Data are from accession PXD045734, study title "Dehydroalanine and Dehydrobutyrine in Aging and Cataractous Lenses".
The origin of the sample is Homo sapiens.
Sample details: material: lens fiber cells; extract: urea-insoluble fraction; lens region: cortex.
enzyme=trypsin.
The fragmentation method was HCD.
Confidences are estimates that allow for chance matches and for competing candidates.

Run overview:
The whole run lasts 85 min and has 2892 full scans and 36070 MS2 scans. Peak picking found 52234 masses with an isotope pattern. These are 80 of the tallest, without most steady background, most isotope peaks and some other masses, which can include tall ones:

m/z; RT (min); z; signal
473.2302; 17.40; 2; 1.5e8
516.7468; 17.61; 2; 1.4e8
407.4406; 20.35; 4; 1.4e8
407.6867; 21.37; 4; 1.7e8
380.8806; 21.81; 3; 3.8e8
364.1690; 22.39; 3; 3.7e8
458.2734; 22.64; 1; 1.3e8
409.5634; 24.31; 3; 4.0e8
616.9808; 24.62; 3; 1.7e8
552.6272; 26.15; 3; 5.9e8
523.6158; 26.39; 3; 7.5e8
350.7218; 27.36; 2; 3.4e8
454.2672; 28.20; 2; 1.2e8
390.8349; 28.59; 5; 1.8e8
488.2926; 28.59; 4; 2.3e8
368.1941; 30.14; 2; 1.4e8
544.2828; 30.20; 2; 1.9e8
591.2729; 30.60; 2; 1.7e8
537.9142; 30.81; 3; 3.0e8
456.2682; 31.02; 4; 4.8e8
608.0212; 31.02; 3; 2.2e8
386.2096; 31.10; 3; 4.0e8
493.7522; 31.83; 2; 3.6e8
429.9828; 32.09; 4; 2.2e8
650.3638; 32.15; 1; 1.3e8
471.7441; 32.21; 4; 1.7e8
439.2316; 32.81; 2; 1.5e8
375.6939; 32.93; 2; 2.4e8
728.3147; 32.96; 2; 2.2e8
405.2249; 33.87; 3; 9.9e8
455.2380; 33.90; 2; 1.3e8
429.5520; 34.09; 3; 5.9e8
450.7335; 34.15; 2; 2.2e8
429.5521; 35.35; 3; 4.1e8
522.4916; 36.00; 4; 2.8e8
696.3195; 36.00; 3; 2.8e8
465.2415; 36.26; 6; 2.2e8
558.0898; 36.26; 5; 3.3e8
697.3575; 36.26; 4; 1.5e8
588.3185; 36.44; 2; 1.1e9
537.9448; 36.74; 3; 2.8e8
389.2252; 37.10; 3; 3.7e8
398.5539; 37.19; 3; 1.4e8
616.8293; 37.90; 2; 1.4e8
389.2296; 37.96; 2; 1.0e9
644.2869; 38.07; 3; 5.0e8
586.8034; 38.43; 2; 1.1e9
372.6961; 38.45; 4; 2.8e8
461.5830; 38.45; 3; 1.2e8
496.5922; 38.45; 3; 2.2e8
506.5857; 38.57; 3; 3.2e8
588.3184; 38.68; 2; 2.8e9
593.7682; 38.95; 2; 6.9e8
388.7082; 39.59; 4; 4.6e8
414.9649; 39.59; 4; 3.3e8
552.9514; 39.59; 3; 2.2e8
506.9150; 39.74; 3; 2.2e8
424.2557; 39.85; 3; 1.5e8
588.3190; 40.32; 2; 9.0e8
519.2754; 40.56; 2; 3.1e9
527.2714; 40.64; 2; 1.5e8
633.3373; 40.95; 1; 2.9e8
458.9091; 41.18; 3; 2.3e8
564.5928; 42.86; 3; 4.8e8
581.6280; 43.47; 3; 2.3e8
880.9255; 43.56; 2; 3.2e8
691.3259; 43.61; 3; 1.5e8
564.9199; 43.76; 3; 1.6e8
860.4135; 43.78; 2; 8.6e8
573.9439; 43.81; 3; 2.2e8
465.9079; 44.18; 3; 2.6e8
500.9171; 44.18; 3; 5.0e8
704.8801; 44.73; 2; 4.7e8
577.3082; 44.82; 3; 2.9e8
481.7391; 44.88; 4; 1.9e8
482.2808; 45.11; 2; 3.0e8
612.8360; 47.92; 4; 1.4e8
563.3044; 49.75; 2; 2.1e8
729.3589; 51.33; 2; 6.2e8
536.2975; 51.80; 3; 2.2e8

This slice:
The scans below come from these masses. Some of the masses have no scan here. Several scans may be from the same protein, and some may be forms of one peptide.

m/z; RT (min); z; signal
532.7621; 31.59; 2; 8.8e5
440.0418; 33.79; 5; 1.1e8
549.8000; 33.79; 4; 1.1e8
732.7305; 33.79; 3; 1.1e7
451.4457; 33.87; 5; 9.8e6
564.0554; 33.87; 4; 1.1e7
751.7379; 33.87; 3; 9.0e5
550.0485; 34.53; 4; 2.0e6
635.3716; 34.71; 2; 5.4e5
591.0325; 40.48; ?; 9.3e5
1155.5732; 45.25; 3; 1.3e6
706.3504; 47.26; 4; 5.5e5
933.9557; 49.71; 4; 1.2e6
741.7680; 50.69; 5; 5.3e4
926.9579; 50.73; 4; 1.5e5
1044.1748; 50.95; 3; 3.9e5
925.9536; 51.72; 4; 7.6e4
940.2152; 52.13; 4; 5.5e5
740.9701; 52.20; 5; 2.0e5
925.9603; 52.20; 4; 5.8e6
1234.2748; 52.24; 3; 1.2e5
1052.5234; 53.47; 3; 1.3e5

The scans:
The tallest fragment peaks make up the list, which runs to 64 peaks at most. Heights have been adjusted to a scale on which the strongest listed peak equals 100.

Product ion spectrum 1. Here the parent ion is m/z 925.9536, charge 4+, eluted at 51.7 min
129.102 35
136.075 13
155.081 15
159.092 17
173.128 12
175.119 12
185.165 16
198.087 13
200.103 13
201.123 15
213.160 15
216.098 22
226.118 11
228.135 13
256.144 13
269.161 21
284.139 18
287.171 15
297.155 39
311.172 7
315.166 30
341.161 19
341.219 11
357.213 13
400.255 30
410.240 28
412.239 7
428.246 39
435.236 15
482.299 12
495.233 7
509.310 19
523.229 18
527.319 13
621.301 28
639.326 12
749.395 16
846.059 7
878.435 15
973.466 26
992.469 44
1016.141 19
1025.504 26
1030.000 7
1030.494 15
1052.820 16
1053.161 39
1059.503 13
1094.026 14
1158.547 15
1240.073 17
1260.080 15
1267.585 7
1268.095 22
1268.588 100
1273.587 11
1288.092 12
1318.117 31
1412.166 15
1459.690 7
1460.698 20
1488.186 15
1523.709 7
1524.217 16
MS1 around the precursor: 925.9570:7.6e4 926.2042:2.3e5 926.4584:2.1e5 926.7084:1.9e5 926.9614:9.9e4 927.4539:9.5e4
Top candidate: AGSVLVQAGPWVGYEQANC[Carbamidomethyl]KGEQFVFEKGEYPR
Conf.: 0.99
Other candidates: none close
Source protein: Beta-crystallin B2 (CRYBB2, P43320)
Interpreted peaks: 136.075 [imm Y], 155.081 [internal GP], 159.092 [imm W], 175.119 [y(1)], 185.165 [internal VL-28], 198.087 [b(3)-18], 200.103 [internal QA], 213.160 [internal VL], 216.098 [b(3)], 226.118 [internal AGP], 228.135 [internal VQ], 256.144 [internal PW-28], 284.139 [internal PW], 287.171 [a(4)], 297.155 [b(4)-18], 315.166 [b(4)], 341.161 [internal GPW], 341.219 [internal LVQ], 357.213 [internal GSVL], 400.255 [a(5)], 410.240 [b(5)-18], 428.246 [b(5)], 435.236 [y(3)], 509.310 [b(6)-18], 527.319 [b(6)], 621.301 [y(5)], 749.395 [y(6)], 846.059 [y(21)^3], 878.435 [y(7)], 973.466 [y(24)^3], 992.469 [y(25)^3], 1016.141 [y(26)^3], 1025.504 [y(8)], 1030.000 [y(17)^2], 1030.494 [y(17)^2 M+1], 1094.026 [y(18)^2], 1158.547 [y(19)^2], 1240.073 [y(20)^2], 1260.080 [y(21)-17^2], 1268.588 [y(21)^2], 1318.117 [y(22)^2], 1412.166 [b(26)^2], 1459.690 [y(24)^2], 1488.186 [y(25)^2], 1523.709 [y(26)^2], 1524.217 [y(26)^2 M+1]

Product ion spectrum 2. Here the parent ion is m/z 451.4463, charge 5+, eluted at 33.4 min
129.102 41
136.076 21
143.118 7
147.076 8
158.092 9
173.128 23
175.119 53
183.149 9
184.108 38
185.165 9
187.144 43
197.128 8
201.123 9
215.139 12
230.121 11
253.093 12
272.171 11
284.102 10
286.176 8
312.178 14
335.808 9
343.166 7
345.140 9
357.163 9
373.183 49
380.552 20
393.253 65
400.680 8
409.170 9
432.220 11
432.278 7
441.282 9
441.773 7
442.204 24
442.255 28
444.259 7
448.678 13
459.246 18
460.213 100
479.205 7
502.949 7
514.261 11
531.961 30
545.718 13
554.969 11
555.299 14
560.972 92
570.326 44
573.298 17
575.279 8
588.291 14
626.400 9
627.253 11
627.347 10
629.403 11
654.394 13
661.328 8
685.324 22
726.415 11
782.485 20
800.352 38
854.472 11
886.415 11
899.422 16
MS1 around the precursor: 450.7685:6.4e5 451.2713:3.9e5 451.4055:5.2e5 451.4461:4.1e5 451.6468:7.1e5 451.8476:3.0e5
Top candidate: RTDSLSSLRPIKVDSQEH[Carbamidomethyl]K
Conf.: 0.55
Other candidates: RTDSLSSLRPIKVDSQE[Carbamidomethyl]HK - 0.15
The doubt is over which residue is modified.
Source protein: Beta-crystallin B2 (CRYBB2, P43320), if the peptide is right
Interpreted peaks for the first candidate: 129.102 [y(1)-18], 343.166 [y(5)^2], 345.140 [internal SQE], 373.183 [b(3)], 400.680 [y(6)^2], 432.220 [a(4)], 442.204 [b(4)-18], 444.259 [internal SSLR], 460.213 [b(4)], 502.949 [y(12)^3], 514.261 [y(8)^2], 531.961 [y(13)^3], 560.972 [y(14)^3], 573.298 [b(5)], 685.324 [y(5)], 800.352 [y(6)], 899.422 [y(7)]

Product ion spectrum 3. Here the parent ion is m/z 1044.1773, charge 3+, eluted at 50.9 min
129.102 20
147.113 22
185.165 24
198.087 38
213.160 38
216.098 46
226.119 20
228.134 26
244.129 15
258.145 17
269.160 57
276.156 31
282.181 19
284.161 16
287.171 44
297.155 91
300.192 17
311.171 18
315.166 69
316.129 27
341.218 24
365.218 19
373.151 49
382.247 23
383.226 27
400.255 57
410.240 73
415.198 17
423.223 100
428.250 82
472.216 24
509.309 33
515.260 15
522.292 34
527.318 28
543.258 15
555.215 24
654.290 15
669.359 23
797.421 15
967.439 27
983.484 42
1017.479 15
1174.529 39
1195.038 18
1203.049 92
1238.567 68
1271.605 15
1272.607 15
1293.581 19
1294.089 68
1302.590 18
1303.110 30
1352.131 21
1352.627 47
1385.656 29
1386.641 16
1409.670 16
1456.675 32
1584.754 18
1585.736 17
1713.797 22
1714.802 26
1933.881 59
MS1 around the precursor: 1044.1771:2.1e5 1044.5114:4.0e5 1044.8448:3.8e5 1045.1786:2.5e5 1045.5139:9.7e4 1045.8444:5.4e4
Compared with scan 1, this peptide measures about 570.28 Da lighter. The peaks in common include that scan's b(3), b(4), b(5) and b(6). Moved by the same mass, divided by the ion's charge: scan 1's y(24)^2 to 1174.529 (y(19)^2 here), y(25)^2 to 1203.049 (y(20)^2 here), y(26)^2 to 1238.567 (y(21)^2 here).
Top candidate: AGSVLVQAGPW[Dioxidation]VGYEQANC[Carbamidomethyl]KGEQFVFEK
Conf.: 0.85
Other candidates: none close
Source protein: Beta-crystallin B2 (CRYBB2, P43320)
Interpreted peaks: 129.102 [y(1)-18], 147.113 [y(1)], 185.165 [internal VL-28], 198.087 [b(3)-18], 213.160 [internal VL], 216.098 [b(3)], 226.119 [internal AGP], 228.134 [internal VQ], 244.129 [internal GSV], 258.145 [y(2)-18], 276.156 [y(2)], 282.181 [internal SVL-18], 287.171 [a(4)], 297.155 [b(4)-18], 300.192 [internal SVL], 315.166 [b(4)], 316.129 [internal PW[Dioxidation]], 341.218 [internal LVQ], 373.151 [internal GPW[Dioxidation]], 400.255 [a(5)], 410.240 [b(5)-18], 415.198 [internal PW[Dioxidation]V], 423.223 [y(3)], 428.250 [b(5)], 472.216 [internal GPW[Dioxidation]V], 509.309 [b(6)-18], 522.292 [y(4)], 527.318 [b(6)], 669.359 [y(5)], 797.421 [y(6)], 967.439 [y(16)^2], 983.484 [y(8)], 1174.529 [y(19)^2], 1203.049 [y(20)^2], 1238.567 [y(21)^2], 1271.605 [y(10)], 1272.607 [y(10) M+1], 1293.581 [y(22)-18^2], 1294.089 [y(22)-17^2], 1302.590 [y(22)^2], 1352.131 [y(23)^2], 1352.627 [y(23)^2 M+1], 1385.656 [y(11)], 1456.675 [y(12)], 1584.754 [y(13)], 1713.797 [y(14)], 1714.802 [y(14) M+1], 1933.881 [y(16)]

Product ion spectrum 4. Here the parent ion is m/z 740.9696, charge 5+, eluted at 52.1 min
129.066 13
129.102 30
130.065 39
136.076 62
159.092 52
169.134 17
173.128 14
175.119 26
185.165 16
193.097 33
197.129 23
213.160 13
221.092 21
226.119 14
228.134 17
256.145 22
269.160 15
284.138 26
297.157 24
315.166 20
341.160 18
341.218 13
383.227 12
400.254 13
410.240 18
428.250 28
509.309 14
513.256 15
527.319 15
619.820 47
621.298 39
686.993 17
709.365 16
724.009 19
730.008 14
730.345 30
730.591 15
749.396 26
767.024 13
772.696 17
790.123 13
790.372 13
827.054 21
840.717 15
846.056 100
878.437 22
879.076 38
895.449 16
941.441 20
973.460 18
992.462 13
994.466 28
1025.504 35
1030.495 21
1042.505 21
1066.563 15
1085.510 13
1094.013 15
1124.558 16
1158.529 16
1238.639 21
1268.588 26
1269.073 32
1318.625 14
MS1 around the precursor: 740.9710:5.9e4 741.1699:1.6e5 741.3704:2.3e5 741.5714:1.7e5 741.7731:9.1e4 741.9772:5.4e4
Same neutral mass as scan 1, in a different charge state and at about the same time. Recurring here: scan 1's y(7), y(8), y(18)^2, y(19)^2, y(21)^2, y(21)^3, y(24)^3 and y(25)^3.
Top candidate: AGSVLVQAGPWVGYEQANC[Carbamidomethyl]KGEQFVFEKGEYPR
Conf.: 0.98
Other candidates: none close
Source protein: Beta-crystallin B2 (CRYBB2, P43320)
Interpreted peaks: 129.066 [b(2)], 136.076 [imm Y], 159.092 [imm W], 175.119 [y(1)], 185.165 [internal VL-28], 193.097 [internal GY-28], 213.160 [internal VL], 221.092 [internal GY], 226.119 [internal AGP], 228.134 [internal VQ], 256.145 [internal PW-28], 284.138 [internal PW], 297.157 [b(4)-18], 315.166 [b(4)], 341.160 [internal GPW], 341.218 [internal LVQ], 400.254 [a(5)], 410.240 [b(5)-18], 428.250 [b(5)], 509.309 [b(6)-18], 513.256 [y(8)^2], 527.319 [b(6)], 621.298 [y(5)], 686.993 [y(17)^3], 749.396 [y(6)], 772.696 [y(19)^3], 827.054 [y(20)^3], 846.056 [y(21)^3], 878.437 [y(7)], 879.076 [y(22)^3], 973.460 [y(24)^3], 992.462 [y(25)^3], 994.466 [y(16)^2], 1025.504 [y(8)], 1066.563 [b(11)], 1085.510 [y(18)-17^2], 1094.013 [y(18)^2], 1124.558 [y(9)], 1158.529 [y(19)^2], 1268.588 [y(21)^2]

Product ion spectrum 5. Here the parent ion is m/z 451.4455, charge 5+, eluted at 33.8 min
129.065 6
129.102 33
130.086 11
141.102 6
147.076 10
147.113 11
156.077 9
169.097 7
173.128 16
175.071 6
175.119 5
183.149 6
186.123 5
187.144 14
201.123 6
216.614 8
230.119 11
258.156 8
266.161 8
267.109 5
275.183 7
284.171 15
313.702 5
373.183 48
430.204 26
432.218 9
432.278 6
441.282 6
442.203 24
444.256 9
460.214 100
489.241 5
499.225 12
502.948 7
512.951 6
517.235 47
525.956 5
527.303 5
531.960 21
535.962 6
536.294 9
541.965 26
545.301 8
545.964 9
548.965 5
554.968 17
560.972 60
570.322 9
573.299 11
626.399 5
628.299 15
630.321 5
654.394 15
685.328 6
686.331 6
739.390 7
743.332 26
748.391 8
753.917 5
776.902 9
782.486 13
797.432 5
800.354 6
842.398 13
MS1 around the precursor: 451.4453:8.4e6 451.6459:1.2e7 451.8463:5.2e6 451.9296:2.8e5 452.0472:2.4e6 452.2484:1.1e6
Top candidate: RTDSLSSLRPIK[Carbamidomethyl]VDSQEHK
Conf.: 0.55
Other candidates: [Carbamidomethyl]-RTDSLSSLRPIKVDSQEHK - 0.10
The doubt is over which residue is modified.
Source protein: Beta-crystallin B2 (CRYBB2, P43320), if the peptide is right
Interpreted peaks for the first candidate: 129.102 [y(1)-18], 130.086 [y(1)-17], 147.076 [internal SS-28], 147.113 [y(1)], 173.128 [internal SL-28], 175.071 [internal SS], 201.123 [internal SL], 258.156 [b(2)], 266.161 [y(2)-18], 267.109 [internal EH], 284.171 [y(2)], 373.183 [b(3)], 432.218 [a(4)], 442.203 [b(4)-18], 444.256 [internal SSLR], 460.214 [b(4)], 502.948 [y(12)^3], 531.960 [y(13)^3], 545.301 [a(5)], 560.972 [y(14)^3], 573.299 [b(5)], 628.299 [y(5)], 743.332 [y(6)], 753.917 [y(12)^2], 797.432 [y(13)^2], 842.398 [y(7)]

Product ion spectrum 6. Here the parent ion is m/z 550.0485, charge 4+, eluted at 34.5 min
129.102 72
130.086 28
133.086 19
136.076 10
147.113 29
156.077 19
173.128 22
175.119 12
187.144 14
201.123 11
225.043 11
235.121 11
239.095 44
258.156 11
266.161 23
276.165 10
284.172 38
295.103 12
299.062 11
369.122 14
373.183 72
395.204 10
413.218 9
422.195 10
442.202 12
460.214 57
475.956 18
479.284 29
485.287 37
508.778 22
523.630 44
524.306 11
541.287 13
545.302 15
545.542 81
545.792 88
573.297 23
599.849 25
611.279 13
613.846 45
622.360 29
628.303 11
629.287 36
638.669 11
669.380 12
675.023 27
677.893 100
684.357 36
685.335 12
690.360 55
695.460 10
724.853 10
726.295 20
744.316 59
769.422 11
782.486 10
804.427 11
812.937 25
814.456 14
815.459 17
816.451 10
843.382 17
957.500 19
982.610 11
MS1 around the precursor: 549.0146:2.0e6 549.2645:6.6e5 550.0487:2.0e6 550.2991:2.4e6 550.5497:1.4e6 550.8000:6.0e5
Top candidate: RTDSLSSLRPIKVDSQ[Deamidated]EHK
Conf.: 0.98
Other candidates: none close
Source protein: Beta-crystallin B2 (CRYBB2, P43320)
Interpreted peaks: 129.102 [y(1)-18], 130.086 [y(1)-17], 147.113 [y(1)], 173.128 [internal SL-28], 201.123 [internal SL], 258.156 [b(2)], 266.161 [y(2)-18], 284.172 [y(2)], 373.183 [b(3)], 395.204 [y(3)-18], 413.218 [y(3)], 422.195 [y(7)^2], 442.202 [b(4)-18], 460.214 [b(4)], 485.287 [b(13)^3], 508.778 [b(9)^2], 523.630 [b(14)^3], 545.302 [a(5)], 545.542 [parent-18^4], 545.792 [parent-17^4], 573.297 [b(5)], 611.279 [y(5)-18], 613.846 [b(11)^2], 629.287 [y(5)], 638.669 [b(17)^3], 669.380 [b(12)-17^2], 677.893 [b(12)^2], 684.357 [b(18)^3], 744.316 [y(6)], 769.422 [y(13)^2], 804.427 [y(14)-17^2], 812.937 [y(14)^2], 843.382 [y(7)], 957.500 [b(17)^2]

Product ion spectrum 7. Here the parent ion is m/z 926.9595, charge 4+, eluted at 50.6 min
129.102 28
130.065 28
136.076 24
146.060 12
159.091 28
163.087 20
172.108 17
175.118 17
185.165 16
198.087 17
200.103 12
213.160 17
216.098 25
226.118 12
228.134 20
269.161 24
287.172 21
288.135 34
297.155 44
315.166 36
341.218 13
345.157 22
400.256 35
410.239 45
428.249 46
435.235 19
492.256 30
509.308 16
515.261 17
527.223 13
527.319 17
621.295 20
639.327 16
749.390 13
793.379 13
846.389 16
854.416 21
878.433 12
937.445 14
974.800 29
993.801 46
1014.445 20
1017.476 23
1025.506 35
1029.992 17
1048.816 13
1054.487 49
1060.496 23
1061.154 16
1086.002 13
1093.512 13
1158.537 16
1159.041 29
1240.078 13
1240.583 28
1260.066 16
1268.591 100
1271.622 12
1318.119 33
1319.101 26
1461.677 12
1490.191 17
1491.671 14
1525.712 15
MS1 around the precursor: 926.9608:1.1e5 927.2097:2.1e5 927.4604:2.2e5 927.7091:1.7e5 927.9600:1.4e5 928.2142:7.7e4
Compared with scan 4, the neutral mass is about 4.00 Da heavier. Recurring here: scan 4's b(6), y(1), y(5), y(6), y(7), y(8), y(19)^2 and y(21)^2. Shifted by that mass, divided by the ion's charge: that scan's y(24)^3 to 974.800, y(25)^3 to 993.801.
Top candidate: AGSVLVQAGPW[Trp->Kynurenin]VGYEQANC[Carbamidomethyl]KGEQFVFEKGEYPR
Conf.: 0.85
Other candidates: none close
Source protein: Beta-crystallin B2 (CRYBB2, P43320)
Interpreted peaks: 136.076 [imm Y], 159.091 [imm W], 172.108 [internal QA-28], 175.118 [y(1)], 185.165 [internal VL-28], 198.087 [b(3)-18], 200.103 [internal QA], 213.160 [internal VL], 216.098 [b(3)], 226.118 [internal AGP], 228.134 [internal VQ], 287.172 [a(4)], 288.135 [internal PW[Trp->Kynurenin]], 297.155 [b(4)-18], 315.166 [b(4)], 341.218 [internal LVQ], 345.157 [internal GPW[Trp->Kynurenin]], 400.256 [a(5)], 410.239 [b(5)-18], 428.249 [b(5)], 435.235 [y(3)], 509.308 [b(6)-18], 527.319 [b(6)], 621.295 [y(5)], 749.390 [y(6)], 793.379 [y(13)^2], 878.433 [y(7)], 937.445 [y(15)^2], 974.800 [y(24)^3], 993.801 [y(25)^3], 1017.476 [y(26)^3], 1025.506 [y(8)], 1029.992 [y(17)^2], 1060.496 [b(20)^2], 1158.537 [y(19)^2], 1159.041 [y(19)^2 M+1], 1240.078 [y(20)^2], 1240.583 [y(20)^2 M+1], 1260.066 [y(21)-17^2], 1268.591 [y(21)^2], 1271.622 [y(10)], 1318.119 [y(22)^2], 1461.677 [y(24)^2], 1490.191 [y(25)^2], 1525.712 [y(26)^2]

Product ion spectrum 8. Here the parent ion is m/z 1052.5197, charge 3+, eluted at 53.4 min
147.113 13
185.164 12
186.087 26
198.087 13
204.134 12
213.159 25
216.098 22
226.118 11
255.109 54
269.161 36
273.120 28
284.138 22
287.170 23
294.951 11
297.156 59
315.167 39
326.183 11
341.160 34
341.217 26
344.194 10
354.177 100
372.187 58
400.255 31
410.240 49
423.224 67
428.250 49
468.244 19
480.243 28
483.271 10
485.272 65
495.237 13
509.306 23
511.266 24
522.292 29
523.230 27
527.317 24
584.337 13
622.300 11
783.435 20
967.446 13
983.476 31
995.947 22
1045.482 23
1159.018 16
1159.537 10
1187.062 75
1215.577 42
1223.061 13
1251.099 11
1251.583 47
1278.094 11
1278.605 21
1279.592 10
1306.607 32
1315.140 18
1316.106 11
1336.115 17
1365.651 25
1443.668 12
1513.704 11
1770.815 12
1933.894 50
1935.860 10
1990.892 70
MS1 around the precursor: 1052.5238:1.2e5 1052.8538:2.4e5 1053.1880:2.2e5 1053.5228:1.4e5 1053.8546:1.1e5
Relative to scan 3, the neutral mass is about 25.03 Da heavier. The peaks in common include that scan's b(3), b(4), b(5), b(6), y(1), y(3), y(4) and y(8). Moved by the same mass, divided by the ion's charge: scan 3's y(19)^2 to 1187.062, y(20)^2 to 1215.577, y(21)^2 to 1251.099.
Top candidate: AGSVLVQAGPWVGYEQANC[Carbamidomethyl]K[Carbamidomethyl]GEQFVFEK
Conf.: 0.60
Other candidates: AGSVLVQAGPWVGYEQANC[Carbamidomethyl]KGE[Carbamidomethyl]QFVFEK - 0.05
The doubt is over which residue is modified.
Source protein: Beta-crystallin B2 (CRYBB2, P43320), if the peptide is right
Interpreted peaks for the first candidate: 147.113 [y(1)], 185.164 [internal VL-28], 186.087 [internal AN], 198.087 [b(3)-18], 213.159 [internal VL], 216.098 [b(3)], 226.118 [internal AGP], 284.138 [internal PW], 287.170 [a(4)], 297.156 [b(4)-18], 315.167 [b(4)], 326.183 [y(5)-18^2], 341.160 [internal GPW], 341.217 [internal LVQ], 354.177 [internal QAGP], 372.187 [internal K[Carbamidomethyl]GE], 400.255 [a(5)], 410.240 [b(5)-18], 423.224 [y(3)], 428.250 [b(5)], 509.306 [b(6)-18], 522.292 [y(4)], 527.317 [b(6)], 783.435 [b(9)], 967.446 [y(15)^2], 983.476 [y(8)], 995.947 [y(16)^2], 1045.482 [y(17)^2], 1187.062 [y(19)^2], 1215.577 [y(20)^2], 1251.099 [y(21)^2], 1306.607 [y(22)-17^2], 1513.704 [y(12)], 1770.815 [y(14)], 1933.894 [y(15)], 1990.892 [y(16)]

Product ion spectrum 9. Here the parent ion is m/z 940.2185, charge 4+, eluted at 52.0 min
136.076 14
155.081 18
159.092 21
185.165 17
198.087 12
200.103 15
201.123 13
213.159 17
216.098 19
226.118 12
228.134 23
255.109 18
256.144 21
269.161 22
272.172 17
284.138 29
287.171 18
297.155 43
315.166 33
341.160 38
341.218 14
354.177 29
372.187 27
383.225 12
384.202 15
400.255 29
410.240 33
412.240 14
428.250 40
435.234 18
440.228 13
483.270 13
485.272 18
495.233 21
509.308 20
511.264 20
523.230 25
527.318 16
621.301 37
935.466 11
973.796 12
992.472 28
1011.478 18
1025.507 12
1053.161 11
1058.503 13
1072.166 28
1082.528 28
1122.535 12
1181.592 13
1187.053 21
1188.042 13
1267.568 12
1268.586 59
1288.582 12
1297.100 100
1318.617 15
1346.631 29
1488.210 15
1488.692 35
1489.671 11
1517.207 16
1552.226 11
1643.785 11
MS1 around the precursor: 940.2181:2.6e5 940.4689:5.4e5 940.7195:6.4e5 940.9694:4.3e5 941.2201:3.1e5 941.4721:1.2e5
Compared with scan 4, this peptide measures about 57.03 Da heavier. Recurring here: scan 4's b(4), b(5), b(6) and y(5). Shifted by that mass, divided by the ion's charge: that scan's y(7) to 935.466, y(8) to 1082.528, y(9) to 1181.592, y(18)^2 to 1122.535, y(19)^2 to 1187.053.
Top candidate: AGSVLVQAGPWVGYEQANC[Carbamidomethyl]KGEQFVFEK[Carbamidomethyl]GEYPR
Conf.: 0.55
Other candidates: AGSVLVQAGPWVGYEQANC[Carbamidomethyl]KGEQFVFE[Carbamidomethyl]KGEYPR - 0.20
The doubt is over which residue is modified.
Source protein: Beta-crystallin B2 (CRYBB2, P43320), if the peptide is right
Interpreted peaks for the first candidate: 136.076 [imm Y], 155.081 [internal GP], 159.092 [imm W], 185.165 [internal VL-28], 198.087 [b(3)-18], 200.103 [internal QA], 213.159 [internal VL], 216.098 [b(3)], 226.118 [internal AGP], 228.134 [internal VQ], 256.144 [internal PW-28], 272.172 [y(2)], 284.138 [internal PW], 287.171 [a(4)], 297.155 [b(4)-18], 315.166 [b(4)], 341.160 [internal GPW], 341.218 [internal LVQ], 354.177 [internal QAGP], 372.187 [internal EK[Carbamidomethyl]G], 400.255 [a(5)], 410.240 [b(5)-18], 428.250 [b(5)], 435.234 [y(3)], 440.228 [internal GPWV], 509.308 [b(6)-18], 527.318 [b(6)], 621.301 [y(5)], 935.466 [y(7)], 992.472 [y(24)^3], 1011.478 [y(25)^3], 1058.503 [b(20)^2], 1082.528 [y(8)], 1122.535 [y(18)^2], 1181.592 [y(9)], 1187.053 [y(19)^2], 1268.586 [y(20)^2], 1288.582 [y(21)-17^2], 1297.100 [y(21)^2], 1346.631 [y(22)^2], 1488.210 [y(24)^2], 1552.226 [y(26)^2]

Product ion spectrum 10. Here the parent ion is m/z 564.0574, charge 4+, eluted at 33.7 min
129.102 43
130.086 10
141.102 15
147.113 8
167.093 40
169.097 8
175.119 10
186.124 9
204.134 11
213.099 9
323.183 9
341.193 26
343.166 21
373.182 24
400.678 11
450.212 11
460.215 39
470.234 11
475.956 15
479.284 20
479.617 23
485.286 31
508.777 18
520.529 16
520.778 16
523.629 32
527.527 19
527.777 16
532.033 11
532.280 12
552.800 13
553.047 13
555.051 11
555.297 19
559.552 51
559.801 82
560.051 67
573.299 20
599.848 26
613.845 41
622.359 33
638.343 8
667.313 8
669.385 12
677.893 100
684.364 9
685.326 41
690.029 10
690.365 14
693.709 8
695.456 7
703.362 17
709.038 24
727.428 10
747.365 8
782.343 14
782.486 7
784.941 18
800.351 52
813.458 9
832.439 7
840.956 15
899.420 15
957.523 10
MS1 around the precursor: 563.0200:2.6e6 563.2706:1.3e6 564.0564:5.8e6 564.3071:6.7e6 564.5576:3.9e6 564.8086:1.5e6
Relative to scan 6, the neutral mass is about 56.04 Da heavier. Shared peaks include that scan's b(4), b(5), b(9)^2, b(11)^2, b(12)^2, b(13)^3, b(14)^3 and y(1). Shifted by that mass, divided by the ion's charge: that scan's y(5) to 685.326, y(6) to 800.351, y(7) to 899.420, y(7)^2 to 450.212, y(14)^2 to 840.956.
Top candidate: RTDSLSSLRPIKVDSQEH[Carbamidomethyl]K
Conf.: 0.75
Other candidates: none close
Source protein: Beta-crystallin B2 (CRYBB2, P43320), if the peptide is right
Interpreted peaks: 129.102 [y(1)-18], 130.086 [y(1)-17], 147.113 [y(1)], 323.183 [y(2)-18], 341.193 [y(2)], 343.166 [y(5)^2], 373.182 [b(3)], 400.678 [y(6)^2], 450.212 [y(7)^2], 460.215 [b(4)], 470.234 [y(3)], 485.286 [b(13)^3], 508.777 [b(9)^2], 523.629 [b(14)^3], 559.552 [parent-18^4], 559.801 [parent-17^4], 560.051 [parent-17^4 M+1], 573.299 [b(5)], 613.845 [b(11)^2], 638.343 [b(17)^3], 667.313 [y(5)-18], 669.385 [b(12)-17^2], 677.893 [b(12)^2], 685.326 [y(5)], 727.428 [b(13)^2], 747.365 [b(7)], 782.343 [y(6)-18], 784.941 [b(14)^2], 800.351 [y(6)], 832.439 [y(14)-17^2], 840.956 [y(14)^2], 899.420 [y(7)]

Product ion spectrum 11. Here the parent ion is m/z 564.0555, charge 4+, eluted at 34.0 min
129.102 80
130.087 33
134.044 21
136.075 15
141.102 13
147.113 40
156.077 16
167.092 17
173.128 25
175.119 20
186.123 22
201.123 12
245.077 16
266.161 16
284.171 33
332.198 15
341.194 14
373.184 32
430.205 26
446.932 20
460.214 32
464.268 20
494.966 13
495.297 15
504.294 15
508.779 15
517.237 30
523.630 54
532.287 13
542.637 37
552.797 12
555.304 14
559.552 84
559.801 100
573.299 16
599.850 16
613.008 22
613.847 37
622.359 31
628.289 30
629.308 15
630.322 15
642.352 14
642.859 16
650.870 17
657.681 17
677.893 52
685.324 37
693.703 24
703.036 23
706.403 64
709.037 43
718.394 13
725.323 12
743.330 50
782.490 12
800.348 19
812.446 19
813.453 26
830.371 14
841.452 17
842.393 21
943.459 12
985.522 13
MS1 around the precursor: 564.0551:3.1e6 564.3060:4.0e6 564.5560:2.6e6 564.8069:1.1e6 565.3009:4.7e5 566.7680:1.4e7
Compared with scan 6, this peptide measures about 56.03 Da heavier. The peaks in common include that scan's b(3), b(4), b(5), b(9)^2, b(11)^2, y(1) and y(2). Shifted by that mass, divided by the ion's charge: scan 6's b(17)^2 to 985.522, b(18)^3 to 703.036.
Top candidate: RTDSLSSLRPIK[Carbamidomethyl]VDSQEHK
Conf.: 0.60
Other candidates: [Carbamidomethyl]-RTDSLSSLRPIKVDSQEHK - 0.10
The doubt is over which residue is modified.
Source protein: Beta-crystallin B2 (CRYBB2, P43320), if the peptide is right
Interpreted peaks for the first candidate: 129.102 [y(1)-18], 130.087 [y(1)-17], 147.113 [y(1)], 173.128 [internal SL-28], 201.123 [internal SL], 266.161 [y(2)-18], 284.171 [y(2)], 373.184 [b(3)], 460.214 [b(4)], 504.294 [b(13)^3], 508.779 [b(9)^2], 542.637 [b(14)^3], 559.552 [parent-18^4], 559.801 [parent-17^4], 573.299 [b(5)], 613.847 [b(11)^2], 703.036 [b(18)^3], 706.403 [b(12)^2], 725.323 [y(6)-18], 743.330 [y(6)], 813.453 [b(14)^2], 842.393 [y(7)], 985.522 [b(17)^2]

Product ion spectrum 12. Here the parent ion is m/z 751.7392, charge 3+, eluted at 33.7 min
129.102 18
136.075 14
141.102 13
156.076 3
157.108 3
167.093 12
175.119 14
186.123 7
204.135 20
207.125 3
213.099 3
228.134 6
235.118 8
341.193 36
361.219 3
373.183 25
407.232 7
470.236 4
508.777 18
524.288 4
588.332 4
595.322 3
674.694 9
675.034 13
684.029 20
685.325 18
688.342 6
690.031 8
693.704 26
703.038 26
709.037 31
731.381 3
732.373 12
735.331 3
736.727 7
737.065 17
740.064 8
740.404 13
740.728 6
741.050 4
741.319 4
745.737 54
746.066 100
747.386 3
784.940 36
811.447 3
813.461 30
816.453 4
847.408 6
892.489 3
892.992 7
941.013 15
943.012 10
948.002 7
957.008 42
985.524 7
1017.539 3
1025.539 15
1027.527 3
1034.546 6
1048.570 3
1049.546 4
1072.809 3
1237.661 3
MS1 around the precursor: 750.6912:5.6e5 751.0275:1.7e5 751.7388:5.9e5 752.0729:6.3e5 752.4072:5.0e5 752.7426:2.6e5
Top candidate: no peptide assigned

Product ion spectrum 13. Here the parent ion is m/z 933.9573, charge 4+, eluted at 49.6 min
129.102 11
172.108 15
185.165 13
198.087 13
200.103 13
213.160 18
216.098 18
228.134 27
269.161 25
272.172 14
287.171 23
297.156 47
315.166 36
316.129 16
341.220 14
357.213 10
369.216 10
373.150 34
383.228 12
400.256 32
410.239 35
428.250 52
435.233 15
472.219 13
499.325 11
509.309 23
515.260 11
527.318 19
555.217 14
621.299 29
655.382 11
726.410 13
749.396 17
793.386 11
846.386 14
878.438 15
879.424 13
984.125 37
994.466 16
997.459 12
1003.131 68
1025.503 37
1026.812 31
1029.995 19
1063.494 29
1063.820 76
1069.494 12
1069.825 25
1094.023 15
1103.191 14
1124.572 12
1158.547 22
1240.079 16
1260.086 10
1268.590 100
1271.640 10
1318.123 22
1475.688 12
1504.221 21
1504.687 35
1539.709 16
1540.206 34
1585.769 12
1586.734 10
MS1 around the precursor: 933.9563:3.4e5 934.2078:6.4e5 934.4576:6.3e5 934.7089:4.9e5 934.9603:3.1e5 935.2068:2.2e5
Against scan 4, this peptide measures about 31.99 Da heavier. Shared peaks include scan 4's y(6), y(7), y(8), y(9), y(16)^2, y(18)^2, y(19)^2 and y(21)^2. Moved by the same mass, divided by the ion's charge: scan 4's y(24)^3 to 984.125, y(25)^3 to 1003.131.
Top candidate: AGSVLVQAGPW[Dioxidation]VGYEQANC[Carbamidomethyl]KGEQFVFEKGEYPR
Conf.: 0.85
Other candidates: none close
Source protein: Beta-crystallin B2 (CRYBB2, P43320)
Interpreted peaks: 172.108 [internal QA-28], 185.165 [internal VL-28], 198.087 [b(3)-18], 200.103 [internal QA], 213.160 [internal VL], 216.098 [b(3)], 228.134 [internal VQ], 272.172 [y(2)], 287.171 [a(4)], 297.156 [b(4)-18], 315.166 [b(4)], 316.129 [internal PW[Dioxidation]], 341.220 [internal LVQ], 357.213 [internal GSVL], 373.150 [internal GPW[Dioxidation]], 400.256 [a(5)], 410.239 [b(5)-18], 428.250 [b(5)], 435.233 [y(3)], 472.219 [internal GPW[Dioxidation]V], 499.325 [a(6)], 509.309 [b(6)-18], 527.318 [b(6)], 621.299 [y(5)], 655.382 [b(7)], 726.410 [b(8)], 749.396 [y(6)], 793.386 [y(13)^2], 878.438 [y(7)], 984.125 [y(24)^3], 994.466 [y(16)^2], 1003.131 [y(25)^3], 1025.503 [y(8)], 1026.812 [y(26)^3], 1029.995 [y(17)^2], 1069.494 [y(27)^3], 1069.825 [y(27)^3 M+1], 1094.023 [y(18)^2], 1124.572 [y(9)], 1158.547 [y(19)^2], 1240.079 [y(20)^2], 1260.086 [y(21)-17^2], 1268.590 [y(21)^2], 1271.640 [y(10)], 1318.123 [y(22)^2], 1475.688 [y(24)^2], 1539.709 [y(26)^2], 1540.206 [y(26)^2 M+1], 1585.769 [y(13)]

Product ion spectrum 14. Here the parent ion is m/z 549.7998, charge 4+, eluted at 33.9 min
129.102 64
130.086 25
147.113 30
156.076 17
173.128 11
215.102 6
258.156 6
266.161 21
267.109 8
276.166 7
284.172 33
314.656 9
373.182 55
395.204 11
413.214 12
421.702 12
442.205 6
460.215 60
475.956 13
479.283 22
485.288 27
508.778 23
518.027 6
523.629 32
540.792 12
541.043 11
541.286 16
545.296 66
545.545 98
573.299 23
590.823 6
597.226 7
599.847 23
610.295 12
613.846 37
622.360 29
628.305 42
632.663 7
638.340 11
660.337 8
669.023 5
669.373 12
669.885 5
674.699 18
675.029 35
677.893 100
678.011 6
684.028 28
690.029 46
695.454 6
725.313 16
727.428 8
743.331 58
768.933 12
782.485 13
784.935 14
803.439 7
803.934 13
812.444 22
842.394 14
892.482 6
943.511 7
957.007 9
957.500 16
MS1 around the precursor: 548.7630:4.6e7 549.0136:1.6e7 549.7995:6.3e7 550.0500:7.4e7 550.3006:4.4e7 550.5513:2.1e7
Against scan 6, this peptide measures about 0.99 Da lighter. Recurring here: scan 6's b(9)^2, b(11)^2, b(12)^2, b(13)^3, b(14)^3, y(1), y(2) and y(3). Moved by the same mass, divided by the ion's charge: scan 6's b(17)^2 to 957.007, b(17)^3 to 638.340, b(18)^3 to 684.028, y(5) to 628.305, y(6) to 743.331.
Top candidate: RTDSLSSLRPIKVDSQEHK
Conf.: 0.99
Other candidates: none close
Source protein: Beta-crystallin B2 (CRYBB2, P43320)
Interpreted peaks: 129.102 [y(1)-18], 130.086 [y(1)-17], 147.113 [y(1)], 215.102 [internal VD], 258.156 [b(2)], 266.161 [y(2)-18], 267.109 [internal EH], 284.172 [y(2)], 314.656 [y(5)^2], 373.182 [b(3)], 395.204 [y(3)-18], 413.214 [y(3)], 421.702 [y(7)^2], 442.205 [b(4)-18], 460.215 [b(4)], 485.288 [b(13)^3], 508.778 [b(9)^2], 523.629 [b(14)^3], 545.296 [parent-18^4], 545.545 [parent-17^4], 573.299 [b(5)], 590.823 [y(10)^2], 610.295 [y(5)-18], 613.846 [b(11)^2], 628.305 [y(5)], 638.340 [b(17)^3], 660.337 [b(6)], 669.373 [b(12)-17^2], 677.893 [b(12)^2], 684.028 [b(18)^3], 727.428 [b(13)^2], 743.331 [y(6)], 768.933 [y(13)^2], 784.935 [b(14)^2], 803.439 [y(14)-18^2], 803.934 [y(14)-17^2], 812.444 [y(14)^2], 842.394 [y(7)], 892.482 [b(16)^2], 957.007 [b(17)^2]

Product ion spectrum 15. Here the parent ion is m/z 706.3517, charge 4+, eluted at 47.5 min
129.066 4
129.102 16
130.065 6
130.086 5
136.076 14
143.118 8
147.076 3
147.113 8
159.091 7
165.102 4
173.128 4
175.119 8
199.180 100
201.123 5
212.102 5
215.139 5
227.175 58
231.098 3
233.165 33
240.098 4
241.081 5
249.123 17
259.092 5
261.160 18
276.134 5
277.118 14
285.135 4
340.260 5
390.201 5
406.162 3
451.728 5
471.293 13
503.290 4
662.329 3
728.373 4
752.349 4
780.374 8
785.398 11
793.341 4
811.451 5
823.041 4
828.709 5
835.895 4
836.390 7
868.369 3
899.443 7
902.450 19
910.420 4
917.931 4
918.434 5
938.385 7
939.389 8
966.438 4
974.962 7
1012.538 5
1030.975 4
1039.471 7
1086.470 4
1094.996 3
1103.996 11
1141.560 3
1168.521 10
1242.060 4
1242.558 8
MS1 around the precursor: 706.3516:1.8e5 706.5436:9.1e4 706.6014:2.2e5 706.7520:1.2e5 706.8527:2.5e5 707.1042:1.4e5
Top candidate: IIIFEQ[Deamidated]ENFQGHSHELNGPC[Carbamidomethyl]PNLK
Conf.: 0.55
Other candidates: IIIFEQENFQGHSHELNGPC[Carbamidomethyl]PNLK with an M+1 precursor - 0.35
Either deamidation, or the instrument picked a heavier isotope.
Source protein: Beta-crystallin B2 (CRYBB2, P43320)
Interpreted peaks for the first candidate: 129.102 [y(1)-18], 130.086 [y(1)-17], 147.113 [y(1)], 199.180 [a(2)], 212.102 [internal PN], 227.175 [b(2)], 231.098 [internal EQ[Deamidated]-28], 233.165 [internal IF-28], 241.081 [internal EQ[Deamidated]-18], 249.123 [internal FE-28], 259.092 [internal EQ[Deamidated]], 261.160 [internal IF], 276.134 [internal FQ], 277.118 [internal FE], 340.260 [b(3)], 390.201 [internal IFE], 406.162 [internal FEQ[Deamidated]], 471.293 [y(4)], 503.290 [internal IIFE], 728.373 [y(6)], 780.374 [y(14)^2], 785.398 [y(7)], 835.895 [y(15)-17^2], 836.390 [y(15)-17^2 M+1], 899.443 [y(8)], 917.931 [y(16)^2], 918.434 [y(16)^2 M+1], 966.438 [y(17)-17^2], 974.962 [y(17)^2], 1012.538 [y(9)], 1030.975 [y(18)-17^2], 1039.471 [y(18)^2], 1094.996 [y(19)-18^2], 1103.996 [y(19)^2], 1141.560 [y(10)], 1168.521 [y(20)^2], 1242.060 [y(21)^2], 1242.558 [y(21)^2 M+1]

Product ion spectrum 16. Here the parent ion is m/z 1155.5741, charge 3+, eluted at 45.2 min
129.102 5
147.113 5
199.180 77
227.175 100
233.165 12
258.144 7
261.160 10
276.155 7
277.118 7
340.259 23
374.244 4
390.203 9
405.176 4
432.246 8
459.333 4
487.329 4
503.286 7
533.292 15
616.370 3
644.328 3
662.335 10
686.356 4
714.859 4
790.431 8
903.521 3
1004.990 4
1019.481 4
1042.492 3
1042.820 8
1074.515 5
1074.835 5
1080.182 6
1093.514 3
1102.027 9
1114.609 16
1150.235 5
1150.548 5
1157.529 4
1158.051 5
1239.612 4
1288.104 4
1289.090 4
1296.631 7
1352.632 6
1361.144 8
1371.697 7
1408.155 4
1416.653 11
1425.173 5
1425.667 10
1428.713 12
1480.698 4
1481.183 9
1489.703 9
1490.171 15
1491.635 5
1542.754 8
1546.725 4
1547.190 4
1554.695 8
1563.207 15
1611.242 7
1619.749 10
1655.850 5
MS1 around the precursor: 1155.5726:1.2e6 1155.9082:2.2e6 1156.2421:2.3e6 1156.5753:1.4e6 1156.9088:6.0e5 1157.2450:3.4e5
Top candidate: IIIFEQENFQGHSHELNGPC[Carbamidomethyl]PNLKETGVEK
Conf.: 0.99
Other candidates: none close
Source protein: Beta-crystallin B2 (CRYBB2, P43320)
Interpreted peaks: 129.102 [y(1)-18], 147.113 [y(1)], 199.180 [a(2)], 227.175 [b(2)], 233.165 [internal IF-28], 258.144 [y(2)-18], 261.160 [internal IF], 276.155 [y(2)], 277.118 [internal FE], 340.259 [b(3)], 374.244 [internal IIF], 390.203 [internal IFE], 405.176 [internal FEQ], 432.246 [y(4)], 459.333 [a(4)], 487.329 [b(4)], 503.286 [internal IIFE], 533.292 [y(5)], 616.370 [b(5)], 644.328 [y(6)-18], 662.335 [y(6)], 686.356 [y(12)^2], 714.859 [y(13)^2], 790.431 [y(7)], 903.521 [y(8)], 1004.990 [y(18)^2], 1080.182 [y(28)^3], 1093.514 [y(20)-17^2], 1102.027 [y(20)^2], 1114.609 [y(10)], 1157.529 [y(21)-17^2], 1239.612 [y(22)^2], 1288.104 [y(23)-17^2], 1296.631 [y(23)^2], 1352.632 [y(24)-17^2], 1361.144 [y(24)^2], 1371.697 [y(12)], 1416.653 [y(25)-17^2], 1425.173 [y(25)^2], 1425.667 [y(25)^2 M+1], 1428.713 [y(13)], 1480.698 [y(26)-18^2], 1481.183 [y(26)-17^2], 1489.703 [y(26)^2], 1542.754 [y(14)], 1554.695 [y(27)-17^2], 1563.207 [y(27)^2], 1611.242 [y(28)-17^2], 1619.749 [y(28)^2], 1655.850 [y(15)]

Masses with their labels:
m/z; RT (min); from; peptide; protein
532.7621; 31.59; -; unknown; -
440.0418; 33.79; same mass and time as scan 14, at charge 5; RTDSLSSLRPIKVDSQEHK; CRYBB2
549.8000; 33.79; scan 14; RTDSLSSLRPIKVDSQEHK; CRYBB2
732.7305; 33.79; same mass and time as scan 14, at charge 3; RTDSLSSLRPIKVDSQEHK; CRYBB2
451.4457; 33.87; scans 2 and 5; RTDSLSSLRPIKVDSQEH[Carbamidomethyl]K (uncertain); CRYBB2, if the peptide is right
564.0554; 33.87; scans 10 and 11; RTDSLSSLRPIKVDSQEH[Carbamidomethyl]K (uncertain); CRYBB2, if the peptide is right
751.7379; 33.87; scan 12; unknown; -
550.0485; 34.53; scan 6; RTDSLSSLRPIKVDSQ[Deamidated]EHK; CRYBB2
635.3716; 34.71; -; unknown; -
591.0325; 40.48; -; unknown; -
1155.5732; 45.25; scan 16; IIIFEQENFQGHSHELNGPC[Carbamidomethyl]PNLKETGVEK; CRYBB2
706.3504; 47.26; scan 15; IIIFEQ[Deamidated]ENFQGHSHELNGPC[Carbamidomethyl]PNLK (uncertain); CRYBB2
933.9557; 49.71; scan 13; AGSVLVQAGPW[Dioxidation]VGYEQANC[Carbamidomethyl]KGEQFVFEKGEYPR; CRYBB2
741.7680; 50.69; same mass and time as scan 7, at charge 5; AGSVLVQAGPW[Trp->Kynurenin]VGYEQANC[Carbamidomethyl]KGEQFVFEKGEYPR; CRYBB2
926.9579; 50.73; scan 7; AGSVLVQAGPW[Trp->Kynurenin]VGYEQANC[Carbamidomethyl]KGEQFVFEKGEYPR; CRYBB2
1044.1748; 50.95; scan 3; AGSVLVQAGPW[Dioxidation]VGYEQANC[Carbamidomethyl]KGEQFVFEK; CRYBB2
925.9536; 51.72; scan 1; AGSVLVQAGPWVGYEQANC[Carbamidomethyl]KGEQFVFEKGEYPR; CRYBB2
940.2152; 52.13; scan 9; AGSVLVQAGPWVGYEQANC[Carbamidomethyl]KGEQFVFEK[Carbamidomethyl]GEYPR (uncertain); CRYBB2, if the peptide is right
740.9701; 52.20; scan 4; AGSVLVQAGPWVGYEQANC[Carbamidomethyl]KGEQFVFEKGEYPR; CRYBB2
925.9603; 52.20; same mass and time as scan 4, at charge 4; AGSVLVQAGPWVGYEQANC[Carbamidomethyl]KGEQFVFEKGEYPR; CRYBB2
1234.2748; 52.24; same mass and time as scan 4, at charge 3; AGSVLVQAGPWVGYEQANC[Carbamidomethyl]KGEQFVFEKGEYPR; CRYBB2
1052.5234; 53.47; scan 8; AGSVLVQAGPWVGYEQANC[Carbamidomethyl]K[Carbamidomethyl]GEQFVFEK (uncertain); CRYBB2, if the peptide is right

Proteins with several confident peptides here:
- Scans 1, 3, 4, 6, 7, 13, 14, 15 and 16: 5 peptides of Beta-crystallin B2 (CRYBB2, P43320). These scans cover residues 19-81 and 90-108 of its 205 residues. Scans 2, 5, 8, 9, 10 and 11 may belong here too.